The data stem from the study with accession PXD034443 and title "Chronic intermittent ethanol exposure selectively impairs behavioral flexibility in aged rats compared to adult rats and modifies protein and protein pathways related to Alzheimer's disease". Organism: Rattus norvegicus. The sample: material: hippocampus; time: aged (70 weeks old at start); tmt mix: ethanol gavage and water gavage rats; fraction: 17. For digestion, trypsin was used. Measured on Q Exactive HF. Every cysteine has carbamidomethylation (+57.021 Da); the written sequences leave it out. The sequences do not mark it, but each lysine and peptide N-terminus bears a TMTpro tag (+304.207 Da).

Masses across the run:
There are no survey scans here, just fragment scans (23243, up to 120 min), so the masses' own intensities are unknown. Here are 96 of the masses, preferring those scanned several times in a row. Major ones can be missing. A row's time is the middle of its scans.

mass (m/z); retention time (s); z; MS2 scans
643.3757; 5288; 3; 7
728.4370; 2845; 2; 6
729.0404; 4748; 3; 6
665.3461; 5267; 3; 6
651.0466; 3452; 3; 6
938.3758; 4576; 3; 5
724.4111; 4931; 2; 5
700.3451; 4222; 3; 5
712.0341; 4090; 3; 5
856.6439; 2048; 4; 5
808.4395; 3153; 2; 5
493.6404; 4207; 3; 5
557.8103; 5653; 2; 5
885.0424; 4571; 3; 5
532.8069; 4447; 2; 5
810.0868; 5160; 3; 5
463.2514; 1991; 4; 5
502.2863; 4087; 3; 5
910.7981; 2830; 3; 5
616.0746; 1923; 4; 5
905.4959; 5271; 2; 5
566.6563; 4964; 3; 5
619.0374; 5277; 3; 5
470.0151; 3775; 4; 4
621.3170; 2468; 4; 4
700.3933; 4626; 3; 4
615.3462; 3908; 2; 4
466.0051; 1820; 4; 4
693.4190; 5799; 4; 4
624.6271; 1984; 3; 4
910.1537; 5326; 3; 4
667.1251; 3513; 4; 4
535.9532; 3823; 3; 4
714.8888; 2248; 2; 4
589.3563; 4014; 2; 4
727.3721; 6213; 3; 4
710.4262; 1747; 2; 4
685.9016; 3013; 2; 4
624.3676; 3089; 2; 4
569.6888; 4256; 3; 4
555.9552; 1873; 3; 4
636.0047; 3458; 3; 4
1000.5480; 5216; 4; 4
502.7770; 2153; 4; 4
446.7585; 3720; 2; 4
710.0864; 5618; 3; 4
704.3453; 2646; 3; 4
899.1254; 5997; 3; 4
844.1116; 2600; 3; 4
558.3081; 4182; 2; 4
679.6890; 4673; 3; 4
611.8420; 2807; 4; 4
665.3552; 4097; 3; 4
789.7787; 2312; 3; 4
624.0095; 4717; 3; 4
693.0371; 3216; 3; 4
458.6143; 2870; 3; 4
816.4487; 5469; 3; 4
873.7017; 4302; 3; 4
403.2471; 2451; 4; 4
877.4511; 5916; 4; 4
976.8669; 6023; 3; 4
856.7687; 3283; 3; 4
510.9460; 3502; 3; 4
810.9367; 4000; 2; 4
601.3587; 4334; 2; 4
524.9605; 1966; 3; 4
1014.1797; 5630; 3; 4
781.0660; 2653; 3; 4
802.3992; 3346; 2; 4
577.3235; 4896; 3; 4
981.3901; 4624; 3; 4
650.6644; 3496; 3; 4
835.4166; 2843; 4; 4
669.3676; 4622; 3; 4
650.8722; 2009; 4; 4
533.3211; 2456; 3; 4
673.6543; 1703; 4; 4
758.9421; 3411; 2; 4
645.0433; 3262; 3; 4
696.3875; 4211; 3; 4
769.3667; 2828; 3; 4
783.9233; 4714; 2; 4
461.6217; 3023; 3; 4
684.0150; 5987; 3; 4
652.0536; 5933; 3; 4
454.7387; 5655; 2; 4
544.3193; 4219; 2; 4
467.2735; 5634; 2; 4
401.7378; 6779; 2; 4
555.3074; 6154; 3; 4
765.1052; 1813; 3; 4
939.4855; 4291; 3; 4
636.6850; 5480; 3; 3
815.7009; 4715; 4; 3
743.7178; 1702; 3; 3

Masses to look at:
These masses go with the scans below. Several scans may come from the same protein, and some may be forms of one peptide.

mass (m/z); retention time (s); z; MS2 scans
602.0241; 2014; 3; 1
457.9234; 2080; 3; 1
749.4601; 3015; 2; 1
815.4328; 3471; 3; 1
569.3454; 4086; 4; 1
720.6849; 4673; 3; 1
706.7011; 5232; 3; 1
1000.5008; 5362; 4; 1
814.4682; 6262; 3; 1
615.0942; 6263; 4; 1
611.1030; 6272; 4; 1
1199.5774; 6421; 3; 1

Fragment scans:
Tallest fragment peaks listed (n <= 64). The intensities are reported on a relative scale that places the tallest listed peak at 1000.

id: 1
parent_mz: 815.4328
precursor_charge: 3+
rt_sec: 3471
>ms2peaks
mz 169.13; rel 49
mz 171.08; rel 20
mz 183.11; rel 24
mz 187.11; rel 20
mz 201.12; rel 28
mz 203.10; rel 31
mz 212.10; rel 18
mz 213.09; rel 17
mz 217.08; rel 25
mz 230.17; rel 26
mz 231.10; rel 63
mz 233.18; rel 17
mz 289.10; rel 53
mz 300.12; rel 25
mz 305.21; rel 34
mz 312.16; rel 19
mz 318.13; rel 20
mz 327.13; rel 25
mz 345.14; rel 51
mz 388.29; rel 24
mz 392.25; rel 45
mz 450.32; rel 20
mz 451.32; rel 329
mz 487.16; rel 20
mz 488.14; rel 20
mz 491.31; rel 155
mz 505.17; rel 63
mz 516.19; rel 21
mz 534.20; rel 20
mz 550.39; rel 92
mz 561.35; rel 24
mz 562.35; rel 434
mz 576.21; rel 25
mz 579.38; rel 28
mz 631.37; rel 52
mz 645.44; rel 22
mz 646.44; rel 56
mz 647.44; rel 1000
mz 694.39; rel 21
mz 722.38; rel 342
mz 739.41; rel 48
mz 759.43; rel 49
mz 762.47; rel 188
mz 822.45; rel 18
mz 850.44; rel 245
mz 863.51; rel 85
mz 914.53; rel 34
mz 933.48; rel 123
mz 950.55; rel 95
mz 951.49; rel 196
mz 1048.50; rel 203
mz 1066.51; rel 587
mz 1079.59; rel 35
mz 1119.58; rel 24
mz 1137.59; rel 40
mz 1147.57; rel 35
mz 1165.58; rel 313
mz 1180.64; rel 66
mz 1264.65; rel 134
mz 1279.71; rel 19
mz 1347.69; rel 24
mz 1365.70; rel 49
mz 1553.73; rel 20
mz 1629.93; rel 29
Candidate: SVACQTDVVTESTDPVK
Assignment confidence: 99%
Other candidates: -
Protein: Cortactin-binding protein 2 (Cttnbp2, Q2IBD4)
Ion assignments:
y3	647.44
b7	1066.51
b3	562.35
b4	722.38
y1	451.32
b8	1165.58
b5	850.44
b7-18	1048.50
b6	951.49
y4	762.47
b2	491.31
b9	1264.65
b6-18	933.48
y6	950.55
y2	550.39
y5	863.51
y8	1180.64
int. TE	231.10
int. CQTD	505.17
int. CQ	289.10
int. QTD	345.14
b10	1365.70
b1	392.25
a8	1137.59
y7	1079.59
b8-18	1147.57
whole tag	305.21
int. TE-28	203.10
int. VT	201.12
int. TES-18	300.12
int. TD	217.08
int. QTD-18	327.13
int. VT-18	183.11
b10-18	1347.69
a4	694.39
int. TES	318.13
int. DPV	312.16
y9	1279.71
a5	822.45
int. DP	213.09

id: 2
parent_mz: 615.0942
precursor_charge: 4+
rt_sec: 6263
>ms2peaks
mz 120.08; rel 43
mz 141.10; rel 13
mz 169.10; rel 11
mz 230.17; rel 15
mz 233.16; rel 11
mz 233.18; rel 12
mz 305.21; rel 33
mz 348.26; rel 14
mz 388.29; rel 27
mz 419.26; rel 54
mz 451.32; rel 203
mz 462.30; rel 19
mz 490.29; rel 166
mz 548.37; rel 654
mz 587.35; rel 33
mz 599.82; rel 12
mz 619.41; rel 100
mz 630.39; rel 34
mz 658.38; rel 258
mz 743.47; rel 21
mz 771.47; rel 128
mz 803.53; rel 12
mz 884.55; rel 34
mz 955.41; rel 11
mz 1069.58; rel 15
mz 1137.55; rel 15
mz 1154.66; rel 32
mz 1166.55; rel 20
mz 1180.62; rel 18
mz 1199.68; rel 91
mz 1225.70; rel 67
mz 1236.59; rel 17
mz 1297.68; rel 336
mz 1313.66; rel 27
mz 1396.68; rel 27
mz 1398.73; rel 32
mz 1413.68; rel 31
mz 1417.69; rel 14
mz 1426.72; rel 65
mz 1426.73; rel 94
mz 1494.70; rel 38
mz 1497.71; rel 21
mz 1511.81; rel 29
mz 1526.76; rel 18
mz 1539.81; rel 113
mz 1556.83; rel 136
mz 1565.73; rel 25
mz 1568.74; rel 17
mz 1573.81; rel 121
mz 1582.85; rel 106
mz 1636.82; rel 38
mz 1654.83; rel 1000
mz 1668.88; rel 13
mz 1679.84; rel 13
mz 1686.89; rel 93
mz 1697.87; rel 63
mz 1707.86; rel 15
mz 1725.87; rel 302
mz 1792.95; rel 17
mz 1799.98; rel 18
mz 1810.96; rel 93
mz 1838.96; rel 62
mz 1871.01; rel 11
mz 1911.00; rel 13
Candidate: NAPAIIFIDELDAIAPK and a calcium ion in place of two protons (+37.947 Da), position not fixed by the fragments
Assignment confidence: 90%
Other candidates: -
Protein: Transitional endoplasmic reticulum ATPase (Vcp, P46462)
Ion assignments:
b12	1654.83
y2	548.37
b9	1297.68
b13	1725.87
b4	658.38
y1	451.32
b2	490.29
b5	771.47
y11	1573.81
b11	1539.81
y3	619.41
y10	1426.73
a14	1810.96
y12	1686.89
b10	1426.72
a13	1697.87
b14	1838.96
b1	419.26
F immonium	120.08
b12-18	1636.82
b6	884.55
a4	630.39
b3	587.35
whole tag	305.21
a10	1398.73
a11	1511.81
y9	1313.66
a5	743.47
a2	462.30
y13	1799.98
b13-18	1707.86
int. AP-28	141.10
y12-18	1668.88
y5	803.53
y14	1871.01
int. AP	169.10

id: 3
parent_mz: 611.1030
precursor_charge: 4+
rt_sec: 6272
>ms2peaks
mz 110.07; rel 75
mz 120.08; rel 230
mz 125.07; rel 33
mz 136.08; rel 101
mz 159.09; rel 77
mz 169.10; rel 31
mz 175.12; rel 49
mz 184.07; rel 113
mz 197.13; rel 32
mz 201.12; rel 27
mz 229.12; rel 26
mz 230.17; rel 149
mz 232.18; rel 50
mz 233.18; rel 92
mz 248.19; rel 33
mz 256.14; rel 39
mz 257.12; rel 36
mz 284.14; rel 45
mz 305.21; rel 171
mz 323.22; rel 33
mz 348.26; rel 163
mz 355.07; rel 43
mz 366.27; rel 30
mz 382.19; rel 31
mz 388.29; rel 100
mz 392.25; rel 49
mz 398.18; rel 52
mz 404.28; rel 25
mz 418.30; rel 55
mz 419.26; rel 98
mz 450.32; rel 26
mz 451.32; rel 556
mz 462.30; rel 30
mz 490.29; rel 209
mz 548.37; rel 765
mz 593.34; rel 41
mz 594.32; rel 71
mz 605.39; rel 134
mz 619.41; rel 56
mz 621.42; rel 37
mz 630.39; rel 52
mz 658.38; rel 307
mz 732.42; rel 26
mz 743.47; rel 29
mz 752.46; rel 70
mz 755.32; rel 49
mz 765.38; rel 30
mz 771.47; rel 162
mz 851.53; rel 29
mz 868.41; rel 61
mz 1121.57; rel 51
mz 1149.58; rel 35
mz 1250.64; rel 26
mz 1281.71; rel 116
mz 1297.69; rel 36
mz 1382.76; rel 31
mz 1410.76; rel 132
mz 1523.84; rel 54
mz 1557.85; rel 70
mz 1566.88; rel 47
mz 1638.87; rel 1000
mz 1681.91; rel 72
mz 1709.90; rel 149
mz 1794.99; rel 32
Against scan 2, the neutral mass is about 15.96 Da lighter. Recurring here: that scan's b1, b2, b4, b5, y1, y2 and y3. Shifted by that mass: scan 2's b9 to 1281.71, b10 to 1410.76, b11 to 1523.84, b12 to 1638.87, b13 to 1709.90.
Candidate: NAPAIIFIDELDAIAPK, carrying a sodium ion in place of a proton (+21.982 Da) at an undetermined site
Assignment confidence: 90%
Other candidates: -
Protein: Transitional endoplasmic reticulum ATPase (Vcp, P46462)
Ion assignments:
b12	1638.87
y2	548.37
y1	451.32
b4	658.38
F immonium	120.08
b2	490.29
whole tag	305.21
b5	771.47
b13	1709.90
b10	1410.76
b9	1281.71
b1	419.26
a13	1681.91
y11	1557.85
y3	619.41
b11	1523.84
a4	630.39
y9	1297.69
a10	1382.76
int. AP	169.10
a2	462.30
a5	743.47
int. LD-28	201.12
int. LD	229.12

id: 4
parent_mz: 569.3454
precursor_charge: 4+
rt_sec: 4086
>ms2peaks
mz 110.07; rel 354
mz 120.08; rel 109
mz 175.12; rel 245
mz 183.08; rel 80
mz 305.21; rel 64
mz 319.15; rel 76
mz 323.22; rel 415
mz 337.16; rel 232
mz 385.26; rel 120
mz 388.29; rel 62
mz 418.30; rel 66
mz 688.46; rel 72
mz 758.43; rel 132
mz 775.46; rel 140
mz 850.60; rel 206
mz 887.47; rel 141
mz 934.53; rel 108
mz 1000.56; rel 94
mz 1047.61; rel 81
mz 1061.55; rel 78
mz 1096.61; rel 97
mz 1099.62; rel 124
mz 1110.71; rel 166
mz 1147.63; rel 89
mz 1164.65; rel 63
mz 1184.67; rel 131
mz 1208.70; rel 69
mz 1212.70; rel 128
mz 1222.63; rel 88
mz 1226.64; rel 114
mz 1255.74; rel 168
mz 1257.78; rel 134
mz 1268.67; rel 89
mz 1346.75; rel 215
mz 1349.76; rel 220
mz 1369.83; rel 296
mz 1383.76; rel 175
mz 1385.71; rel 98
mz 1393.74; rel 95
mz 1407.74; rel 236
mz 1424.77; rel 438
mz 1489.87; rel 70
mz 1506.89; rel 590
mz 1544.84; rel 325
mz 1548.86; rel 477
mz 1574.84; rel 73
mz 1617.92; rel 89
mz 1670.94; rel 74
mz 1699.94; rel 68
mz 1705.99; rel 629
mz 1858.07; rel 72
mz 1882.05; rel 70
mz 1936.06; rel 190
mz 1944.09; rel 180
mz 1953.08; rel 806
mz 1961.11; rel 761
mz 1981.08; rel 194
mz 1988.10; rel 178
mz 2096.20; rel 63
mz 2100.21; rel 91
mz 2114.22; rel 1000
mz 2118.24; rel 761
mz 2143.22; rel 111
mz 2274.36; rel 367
Candidate: LKPYFLEAYRPIR
Assignment confidence: 99%
Other candidates: -
Protein: Transitional endoplasmic reticulum ATPase (Vcp, P46462)
Ion assignments:
y11	1424.77
prec	2274.36
y1	175.12
y11-17	1407.74
b2	850.60
b4	1110.71
y7-17	887.47
y6	775.46
b5	1257.78
y6-17	758.43
y3	385.26
F immonium	120.08
y8-17	1000.56
y9-17	1147.63
b1	418.30
whole tag	305.21
y9	1164.65

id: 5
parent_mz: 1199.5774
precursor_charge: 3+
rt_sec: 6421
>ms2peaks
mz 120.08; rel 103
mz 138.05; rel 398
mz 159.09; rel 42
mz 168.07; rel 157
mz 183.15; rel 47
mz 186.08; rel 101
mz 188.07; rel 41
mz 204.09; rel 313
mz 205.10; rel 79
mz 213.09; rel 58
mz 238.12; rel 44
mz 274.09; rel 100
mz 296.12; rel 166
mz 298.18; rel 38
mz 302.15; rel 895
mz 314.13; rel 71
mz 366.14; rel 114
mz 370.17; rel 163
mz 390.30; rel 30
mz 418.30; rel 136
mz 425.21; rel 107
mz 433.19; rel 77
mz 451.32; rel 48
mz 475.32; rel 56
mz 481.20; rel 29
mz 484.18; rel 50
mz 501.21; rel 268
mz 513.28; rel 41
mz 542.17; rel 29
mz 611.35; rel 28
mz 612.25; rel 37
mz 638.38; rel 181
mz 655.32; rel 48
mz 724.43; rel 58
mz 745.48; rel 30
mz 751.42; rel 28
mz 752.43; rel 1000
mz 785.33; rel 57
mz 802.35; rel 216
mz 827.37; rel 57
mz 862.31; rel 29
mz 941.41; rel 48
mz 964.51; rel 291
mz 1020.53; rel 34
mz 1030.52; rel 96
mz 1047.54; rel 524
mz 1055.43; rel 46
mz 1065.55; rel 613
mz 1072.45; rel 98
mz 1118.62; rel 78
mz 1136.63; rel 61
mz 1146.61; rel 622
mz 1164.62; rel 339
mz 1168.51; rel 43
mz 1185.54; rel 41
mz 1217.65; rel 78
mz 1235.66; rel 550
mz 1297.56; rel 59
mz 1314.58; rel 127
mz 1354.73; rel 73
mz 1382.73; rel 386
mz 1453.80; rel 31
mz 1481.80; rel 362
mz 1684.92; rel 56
Candidate: IGYNPDTVAFVPISGWNGDNMLEPSANMPW
Assignment confidence: 90%
Other candidates: -
Protein: Elongation factor 1-alpha 1 (Eef1a1, P62630)
Ion assignments:
b4	752.43
y2	302.15
b8-18	1146.61
b7	1065.55
b9	1235.66
b7-18	1047.54
b10	1382.73
b11	1481.80
b8	1164.62
b6	964.51
int. PSANM	501.21
y7	802.35
b3	638.38
int. PDT-18	296.12
int. PSAN	370.17
b1	418.30
F immonium	120.08
y1	205.10
b9-18	1217.65
y3	433.19
a10	1354.73
int. PDT	314.13
a8	1136.63
int. PD	213.09
a4	724.43
y7-17	785.33
b2	475.32
int. PISGWN	655.32
W immonium	159.09
int. PIS	298.18
a11	1453.80
a1	390.30

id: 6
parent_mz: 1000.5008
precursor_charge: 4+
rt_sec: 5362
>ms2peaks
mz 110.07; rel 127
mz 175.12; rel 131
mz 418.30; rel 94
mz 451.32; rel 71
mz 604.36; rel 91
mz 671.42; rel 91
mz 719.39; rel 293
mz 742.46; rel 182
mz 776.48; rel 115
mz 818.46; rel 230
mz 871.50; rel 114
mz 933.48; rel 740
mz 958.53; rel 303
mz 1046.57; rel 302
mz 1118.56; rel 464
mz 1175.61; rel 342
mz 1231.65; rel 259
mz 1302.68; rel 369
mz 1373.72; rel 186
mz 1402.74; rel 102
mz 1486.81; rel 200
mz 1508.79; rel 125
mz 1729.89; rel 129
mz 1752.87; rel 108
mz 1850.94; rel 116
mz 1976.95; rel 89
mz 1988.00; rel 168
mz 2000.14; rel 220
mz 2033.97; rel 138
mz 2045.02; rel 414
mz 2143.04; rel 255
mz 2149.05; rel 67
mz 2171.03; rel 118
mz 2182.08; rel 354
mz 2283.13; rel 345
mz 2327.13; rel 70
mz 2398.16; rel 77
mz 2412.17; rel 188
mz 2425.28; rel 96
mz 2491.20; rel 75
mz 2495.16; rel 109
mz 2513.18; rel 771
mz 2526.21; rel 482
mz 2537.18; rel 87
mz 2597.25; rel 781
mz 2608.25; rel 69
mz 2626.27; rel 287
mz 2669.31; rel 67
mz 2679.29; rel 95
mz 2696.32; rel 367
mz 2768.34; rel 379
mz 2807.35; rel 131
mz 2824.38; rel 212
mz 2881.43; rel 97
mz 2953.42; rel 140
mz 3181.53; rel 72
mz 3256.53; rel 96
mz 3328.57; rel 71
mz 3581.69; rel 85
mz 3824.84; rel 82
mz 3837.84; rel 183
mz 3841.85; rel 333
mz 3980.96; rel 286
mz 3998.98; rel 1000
Candidate: no reliable match

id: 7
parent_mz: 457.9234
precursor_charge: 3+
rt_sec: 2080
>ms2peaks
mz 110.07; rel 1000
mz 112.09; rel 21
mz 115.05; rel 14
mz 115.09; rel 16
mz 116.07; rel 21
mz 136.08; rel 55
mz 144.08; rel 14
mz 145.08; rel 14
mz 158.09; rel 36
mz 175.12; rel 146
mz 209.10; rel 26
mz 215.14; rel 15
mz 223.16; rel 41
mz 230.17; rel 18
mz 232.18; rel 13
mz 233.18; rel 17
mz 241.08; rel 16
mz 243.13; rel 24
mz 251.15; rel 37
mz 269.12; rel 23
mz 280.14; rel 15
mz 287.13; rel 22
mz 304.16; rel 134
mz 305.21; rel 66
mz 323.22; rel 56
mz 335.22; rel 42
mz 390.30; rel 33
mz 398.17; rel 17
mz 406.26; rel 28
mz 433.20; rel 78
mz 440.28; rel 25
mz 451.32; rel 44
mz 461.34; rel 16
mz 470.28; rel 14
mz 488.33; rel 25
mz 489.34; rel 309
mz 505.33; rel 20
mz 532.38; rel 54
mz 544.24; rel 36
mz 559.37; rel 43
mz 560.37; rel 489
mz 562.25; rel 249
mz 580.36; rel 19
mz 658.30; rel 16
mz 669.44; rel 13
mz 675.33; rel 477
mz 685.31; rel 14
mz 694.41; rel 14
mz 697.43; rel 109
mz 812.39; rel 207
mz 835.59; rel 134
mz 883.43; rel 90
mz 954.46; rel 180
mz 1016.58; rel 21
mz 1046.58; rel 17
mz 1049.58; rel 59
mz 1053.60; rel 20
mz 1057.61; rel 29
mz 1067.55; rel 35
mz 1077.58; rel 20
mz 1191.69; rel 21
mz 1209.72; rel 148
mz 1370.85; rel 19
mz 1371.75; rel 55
Candidate: LAAHLEEER
Assignment confidence: 99%
Other candidates: -
Protein: Cortactin-binding protein 2 (Cttnbp2, Q2IBD4)
Ion assignments:
H immonium	110.07
b3	560.37
y5	675.33
b2	489.34
y4	562.25
y6	812.39
y8	954.46
y1	175.12
y2	304.16
b4	697.43
y7	883.43
y3	433.20
whole tag	305.21
prec	1371.75
a3	532.38
int. HL-28	223.16
int. HL	251.15
y4-18	544.24
y1-17	158.09
a1	390.30
int. AH	209.10
int. LE	243.13
y2-17	287.13
R-17 immonium	112.09
a2	461.34
y5-17	658.30
int. AAH	280.14
int. LE-28	215.14
b6^2	470.28
a4	669.44

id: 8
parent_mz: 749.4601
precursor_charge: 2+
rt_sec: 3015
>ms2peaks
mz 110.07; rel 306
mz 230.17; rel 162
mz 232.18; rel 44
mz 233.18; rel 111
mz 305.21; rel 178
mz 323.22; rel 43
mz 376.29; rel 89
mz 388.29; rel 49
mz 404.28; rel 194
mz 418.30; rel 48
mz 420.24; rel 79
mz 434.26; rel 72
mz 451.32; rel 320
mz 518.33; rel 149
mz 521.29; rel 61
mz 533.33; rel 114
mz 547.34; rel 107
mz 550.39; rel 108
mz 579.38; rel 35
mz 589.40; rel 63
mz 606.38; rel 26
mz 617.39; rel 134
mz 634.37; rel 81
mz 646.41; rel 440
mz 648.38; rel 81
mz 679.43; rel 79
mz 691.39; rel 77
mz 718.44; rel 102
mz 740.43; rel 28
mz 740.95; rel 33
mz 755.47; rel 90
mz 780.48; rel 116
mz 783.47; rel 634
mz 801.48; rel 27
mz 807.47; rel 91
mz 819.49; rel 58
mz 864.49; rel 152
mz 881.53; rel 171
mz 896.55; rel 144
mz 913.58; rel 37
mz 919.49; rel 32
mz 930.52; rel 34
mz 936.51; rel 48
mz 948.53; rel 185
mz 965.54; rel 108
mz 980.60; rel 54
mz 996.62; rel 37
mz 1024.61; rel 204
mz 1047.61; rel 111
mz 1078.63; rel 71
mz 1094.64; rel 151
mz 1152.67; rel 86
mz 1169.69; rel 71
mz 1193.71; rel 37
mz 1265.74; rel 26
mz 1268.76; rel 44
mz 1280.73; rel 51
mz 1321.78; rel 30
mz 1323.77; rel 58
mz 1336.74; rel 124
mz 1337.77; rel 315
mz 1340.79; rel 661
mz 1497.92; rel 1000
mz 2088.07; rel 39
Candidate: VNVTTEVK
Assignment confidence: 99%
Other candidates: -
Protein: Elongation factor 1-alpha 1 (Eef1a1, P62630)
Ion assignments:
prec	1497.92
y1	451.32
b1	404.28
b6	948.53
whole tag	305.21
y5	881.53
y5-17	864.49
y7	1094.64
b2	518.33
b3	617.39
y4	780.48
y2	550.39
b4	718.44
a1	376.29
y3	679.43
a3	589.40
b5	819.49
y6	980.60
b6-18	930.52
prec-17^2	740.95
b5-18	801.48

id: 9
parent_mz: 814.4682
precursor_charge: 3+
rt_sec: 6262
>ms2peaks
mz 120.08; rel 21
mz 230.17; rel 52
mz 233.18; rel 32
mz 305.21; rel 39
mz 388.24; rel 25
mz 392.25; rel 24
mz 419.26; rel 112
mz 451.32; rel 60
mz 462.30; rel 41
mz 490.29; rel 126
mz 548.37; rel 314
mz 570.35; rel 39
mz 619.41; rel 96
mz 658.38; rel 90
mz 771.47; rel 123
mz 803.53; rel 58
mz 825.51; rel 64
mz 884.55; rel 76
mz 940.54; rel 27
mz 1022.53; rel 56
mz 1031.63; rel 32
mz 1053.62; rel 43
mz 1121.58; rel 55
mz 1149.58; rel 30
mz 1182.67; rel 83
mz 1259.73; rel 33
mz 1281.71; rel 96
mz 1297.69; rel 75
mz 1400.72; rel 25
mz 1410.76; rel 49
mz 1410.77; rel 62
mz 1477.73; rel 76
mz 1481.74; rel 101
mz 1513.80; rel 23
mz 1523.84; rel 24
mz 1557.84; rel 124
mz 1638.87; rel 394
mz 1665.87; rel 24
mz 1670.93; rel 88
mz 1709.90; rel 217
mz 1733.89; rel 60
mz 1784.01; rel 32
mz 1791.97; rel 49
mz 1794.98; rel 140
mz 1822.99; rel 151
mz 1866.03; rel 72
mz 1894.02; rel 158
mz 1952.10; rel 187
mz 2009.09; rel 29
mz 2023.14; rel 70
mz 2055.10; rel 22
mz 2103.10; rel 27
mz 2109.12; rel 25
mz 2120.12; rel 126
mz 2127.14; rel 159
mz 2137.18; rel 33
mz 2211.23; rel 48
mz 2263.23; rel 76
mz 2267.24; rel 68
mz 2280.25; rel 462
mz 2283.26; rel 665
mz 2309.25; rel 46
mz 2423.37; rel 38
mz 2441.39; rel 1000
The same neutral mass as scan 3, in a different charge state and at about the same time. A modification may sit on another residue here, which would move the fragments between the two sites. Shared peaks include scan 3's b11, b12, b13, y1, y2, y3, y9 and y11.
Candidate: NAPAIIFIDELDAIAPK + a sodium ion in place of a proton (+21.982 Da) (site open)
Assignment confidence: 90%
Other candidates: -
Protein: Transitional endoplasmic reticulum ATPase (Vcp, P46462)
Ion assignments:
prec	2441.39
b12	1638.87
y2	548.37
b13	1709.90
y15	1952.10
b15	1894.02
b14	1822.99
a14	1794.98
b2	490.29
y11	1557.84
b5	771.47
b1	419.26
y3	619.41
b4	658.38
y12	1670.93
y8	1182.67
b6	884.55
y9	1297.69
a15	1866.03
y16	2023.14
y10	1410.77
y1	451.32
y5	803.53
b10	1410.76
a2	462.30
whole tag	305.21
b9	1259.73
b7	1031.63
y13	1784.01
b11	1523.84
F immonium	120.08

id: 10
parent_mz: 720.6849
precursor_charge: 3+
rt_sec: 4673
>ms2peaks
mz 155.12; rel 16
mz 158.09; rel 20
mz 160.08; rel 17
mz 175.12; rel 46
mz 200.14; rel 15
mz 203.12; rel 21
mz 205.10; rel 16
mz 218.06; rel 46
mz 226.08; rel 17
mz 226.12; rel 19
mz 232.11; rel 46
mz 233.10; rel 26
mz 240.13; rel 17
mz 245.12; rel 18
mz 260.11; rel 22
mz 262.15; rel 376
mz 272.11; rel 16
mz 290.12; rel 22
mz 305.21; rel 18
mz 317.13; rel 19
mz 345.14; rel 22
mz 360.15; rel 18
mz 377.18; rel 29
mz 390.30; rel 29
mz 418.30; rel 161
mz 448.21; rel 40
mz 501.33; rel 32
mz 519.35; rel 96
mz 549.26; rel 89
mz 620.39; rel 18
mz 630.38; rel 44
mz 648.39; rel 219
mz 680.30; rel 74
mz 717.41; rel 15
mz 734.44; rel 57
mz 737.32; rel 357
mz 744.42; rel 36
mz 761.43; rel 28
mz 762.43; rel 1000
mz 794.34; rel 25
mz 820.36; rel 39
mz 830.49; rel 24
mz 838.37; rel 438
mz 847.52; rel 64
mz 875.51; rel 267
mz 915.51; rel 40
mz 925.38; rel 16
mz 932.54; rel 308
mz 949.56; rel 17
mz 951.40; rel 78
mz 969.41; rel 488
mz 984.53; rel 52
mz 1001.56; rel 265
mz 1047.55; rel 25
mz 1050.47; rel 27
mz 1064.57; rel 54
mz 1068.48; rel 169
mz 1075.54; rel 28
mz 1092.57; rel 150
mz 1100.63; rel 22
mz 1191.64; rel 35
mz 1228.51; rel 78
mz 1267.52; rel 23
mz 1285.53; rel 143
Candidate: ITENIGCVMTGMTADSR
Assignment confidence: 99%
Other candidates: -
Protein: Proteasome subunit alpha type-6 (Psma6, P60901)
Ion assignments:
b4	762.43
y9	969.41
y8	838.37
y2	262.15
y7	737.32
b6	932.54
b5	875.51
b3	648.39
y10	1068.48
b1	418.30
b7	1092.57
y12	1285.53
b2	519.35
y5	549.26
y11	1228.51
y9-18	951.40
y6	680.30
a5	847.52
a4	734.44
a7	1064.57
int. CV-28	232.11
y1	175.12
int. GC	218.06
b3-18	630.38
b6-17	915.51
y4	448.21
y8-18	820.36
b4-18	744.42
b8	1191.64
b2-18	501.33
a1	390.30
y3	377.18
b7-17	1075.54
y10-18	1050.47
int. MT	233.10
y12-18	1267.52
int. MTG	290.12
int. TEN	345.14
int. CV	260.11
y1-17	158.09
int. GCV	317.13
whole tag	305.21
y2-17	245.12
a3	620.39
y3-17	360.15
int. MTG-18	272.11
int. MT-28	205.10

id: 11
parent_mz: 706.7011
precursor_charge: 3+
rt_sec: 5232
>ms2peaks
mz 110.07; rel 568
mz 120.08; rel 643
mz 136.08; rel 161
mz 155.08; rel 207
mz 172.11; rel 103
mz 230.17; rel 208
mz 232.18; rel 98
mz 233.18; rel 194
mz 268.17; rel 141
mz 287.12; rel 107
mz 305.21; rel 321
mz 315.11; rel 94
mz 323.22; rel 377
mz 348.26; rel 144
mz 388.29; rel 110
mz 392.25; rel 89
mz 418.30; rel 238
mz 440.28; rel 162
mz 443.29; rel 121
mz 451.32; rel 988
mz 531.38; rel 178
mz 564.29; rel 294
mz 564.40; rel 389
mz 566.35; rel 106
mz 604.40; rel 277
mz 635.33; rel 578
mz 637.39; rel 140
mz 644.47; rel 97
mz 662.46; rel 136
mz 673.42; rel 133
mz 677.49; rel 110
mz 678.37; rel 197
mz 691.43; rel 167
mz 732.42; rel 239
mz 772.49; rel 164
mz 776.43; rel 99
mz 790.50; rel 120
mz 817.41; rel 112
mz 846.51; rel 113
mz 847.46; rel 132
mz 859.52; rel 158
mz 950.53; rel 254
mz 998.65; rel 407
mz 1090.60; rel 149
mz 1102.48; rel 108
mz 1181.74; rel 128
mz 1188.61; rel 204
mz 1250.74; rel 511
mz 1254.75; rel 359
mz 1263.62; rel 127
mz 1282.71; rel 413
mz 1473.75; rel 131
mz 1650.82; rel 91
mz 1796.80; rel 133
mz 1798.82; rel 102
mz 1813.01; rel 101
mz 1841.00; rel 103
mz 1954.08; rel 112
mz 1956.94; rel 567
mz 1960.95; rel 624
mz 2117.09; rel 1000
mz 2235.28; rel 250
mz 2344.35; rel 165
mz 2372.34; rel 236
Candidate: YGYEIPVDMLCK with a sodium ion in place of a proton (+21.982 Da); the site is not settled
Assignment confidence: 30%
Other candidates: -
Protein: Proteasome subunit alpha type-6 (Psma6, P60901), if the peptide is right
Ion assignments:
y1	451.32
whole tag	305.21
y7	1188.61
a1	440.28
Y immonium	136.08
b8	1263.62
b4	817.41
y11	1650.82

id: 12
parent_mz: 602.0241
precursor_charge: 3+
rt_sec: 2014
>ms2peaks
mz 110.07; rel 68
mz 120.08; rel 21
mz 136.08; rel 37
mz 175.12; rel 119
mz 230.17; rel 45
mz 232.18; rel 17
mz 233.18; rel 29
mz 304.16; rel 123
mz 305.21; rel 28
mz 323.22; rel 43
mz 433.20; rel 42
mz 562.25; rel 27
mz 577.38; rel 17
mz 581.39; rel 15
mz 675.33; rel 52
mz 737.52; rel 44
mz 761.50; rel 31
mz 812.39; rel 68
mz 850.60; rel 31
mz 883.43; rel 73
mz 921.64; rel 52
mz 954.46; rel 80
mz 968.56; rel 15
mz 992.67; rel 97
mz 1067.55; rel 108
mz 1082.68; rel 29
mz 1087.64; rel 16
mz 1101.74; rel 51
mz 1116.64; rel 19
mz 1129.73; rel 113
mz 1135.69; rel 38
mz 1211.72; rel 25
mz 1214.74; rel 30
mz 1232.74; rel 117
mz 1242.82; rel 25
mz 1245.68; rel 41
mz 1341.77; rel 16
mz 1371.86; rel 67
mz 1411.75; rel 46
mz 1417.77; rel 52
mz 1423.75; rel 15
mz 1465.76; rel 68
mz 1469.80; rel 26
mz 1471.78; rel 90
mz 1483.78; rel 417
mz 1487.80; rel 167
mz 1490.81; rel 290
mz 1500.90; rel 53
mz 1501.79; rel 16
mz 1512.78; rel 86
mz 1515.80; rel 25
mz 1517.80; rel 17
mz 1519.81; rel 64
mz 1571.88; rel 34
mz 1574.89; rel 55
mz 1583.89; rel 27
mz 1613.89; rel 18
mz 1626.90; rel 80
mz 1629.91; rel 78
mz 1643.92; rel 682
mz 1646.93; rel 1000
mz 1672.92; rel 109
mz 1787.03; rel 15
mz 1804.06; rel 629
Relative to scan 7, the neutral mass is about 432.30 Da heavier. Shared peaks include that scan's y1, y2, y3, y4, y5, y6, y7 and y8. Shifted by that mass: scan 7's b2 to 921.64 (b3 here), b3 to 992.67 (b4 here), b4 to 1129.73 (b5 here).
Candidate: KLAAHLEEER
Assignment confidence: 99%
Other candidates: -
Protein: Cortactin-binding protein 2 (Cttnbp2, Q2IBD4)
Ion assignments:
prec	1804.06
y2	304.16
y1	175.12
b5	1129.73
y9	1067.55
b4	992.67
y8	954.46
y7	883.43
y6	812.39
H immonium	110.07
b7	1371.86
b8	1500.90
y5	675.33
b3	921.64
a5	1101.74
b1	737.52
y3	433.20
b2	850.60
whole tag	305.21
y4	562.25
b6	1242.82

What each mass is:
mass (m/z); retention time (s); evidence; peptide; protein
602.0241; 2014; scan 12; KLAAHLEEER; Cttnbp2
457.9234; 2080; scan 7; LAAHLEEER; Cttnbp2
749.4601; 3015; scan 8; VNVTTEVK; Eef1a1
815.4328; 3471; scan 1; SVACQTDVVTESTDPVK; Cttnbp2
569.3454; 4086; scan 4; LKPYFLEAYRPIR; Vcp
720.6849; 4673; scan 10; ITENIGCVMTGMTADSR; Psma6
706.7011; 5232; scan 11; YGYEIPVDMLCK and a sodium ion in place of a proton (+21.982 Da), position not fixed by the fragments (only a guess); Psma6, if the peptide is right
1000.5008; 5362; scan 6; not assigned; -
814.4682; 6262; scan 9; NAPAIIFIDELDAIAPK and a sodium ion in place of a proton (+21.982 Da), position not fixed by the fragments; Vcp
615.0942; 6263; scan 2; NAPAIIFIDELDAIAPK with a calcium ion in place of two protons (+37.947 Da) (unlocalised); Vcp
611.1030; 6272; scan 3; NAPAIIFIDELDAIAPK, carrying a sodium ion in place of a proton (+21.982 Da) at an undetermined site; Vcp
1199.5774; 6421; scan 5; IGYNPDTVAFVPISGWNGDNMLEPSANMPW; Eef1a1

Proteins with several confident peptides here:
- Scans 1, 7 and 12: 3 peptides of Cortactin-binding protein 2 (Cttnbp2, Q2IBD4). These scans cover residues 154-163 and 303-319 of its 1649 residues.
- Scans 2, 3, 4 and 9: 2 peptides of Transitional endoplasmic reticulum ATPase (Vcp, P46462). These scans cover residues 135-147 and 296-312 of its 806 residues.
- Scans 5 and 8: 2 peptides of Elongation factor 1-alpha 1 (Eef1a1, P62630). These scans cover residues 181-210 and 283-290 of its 462 residues.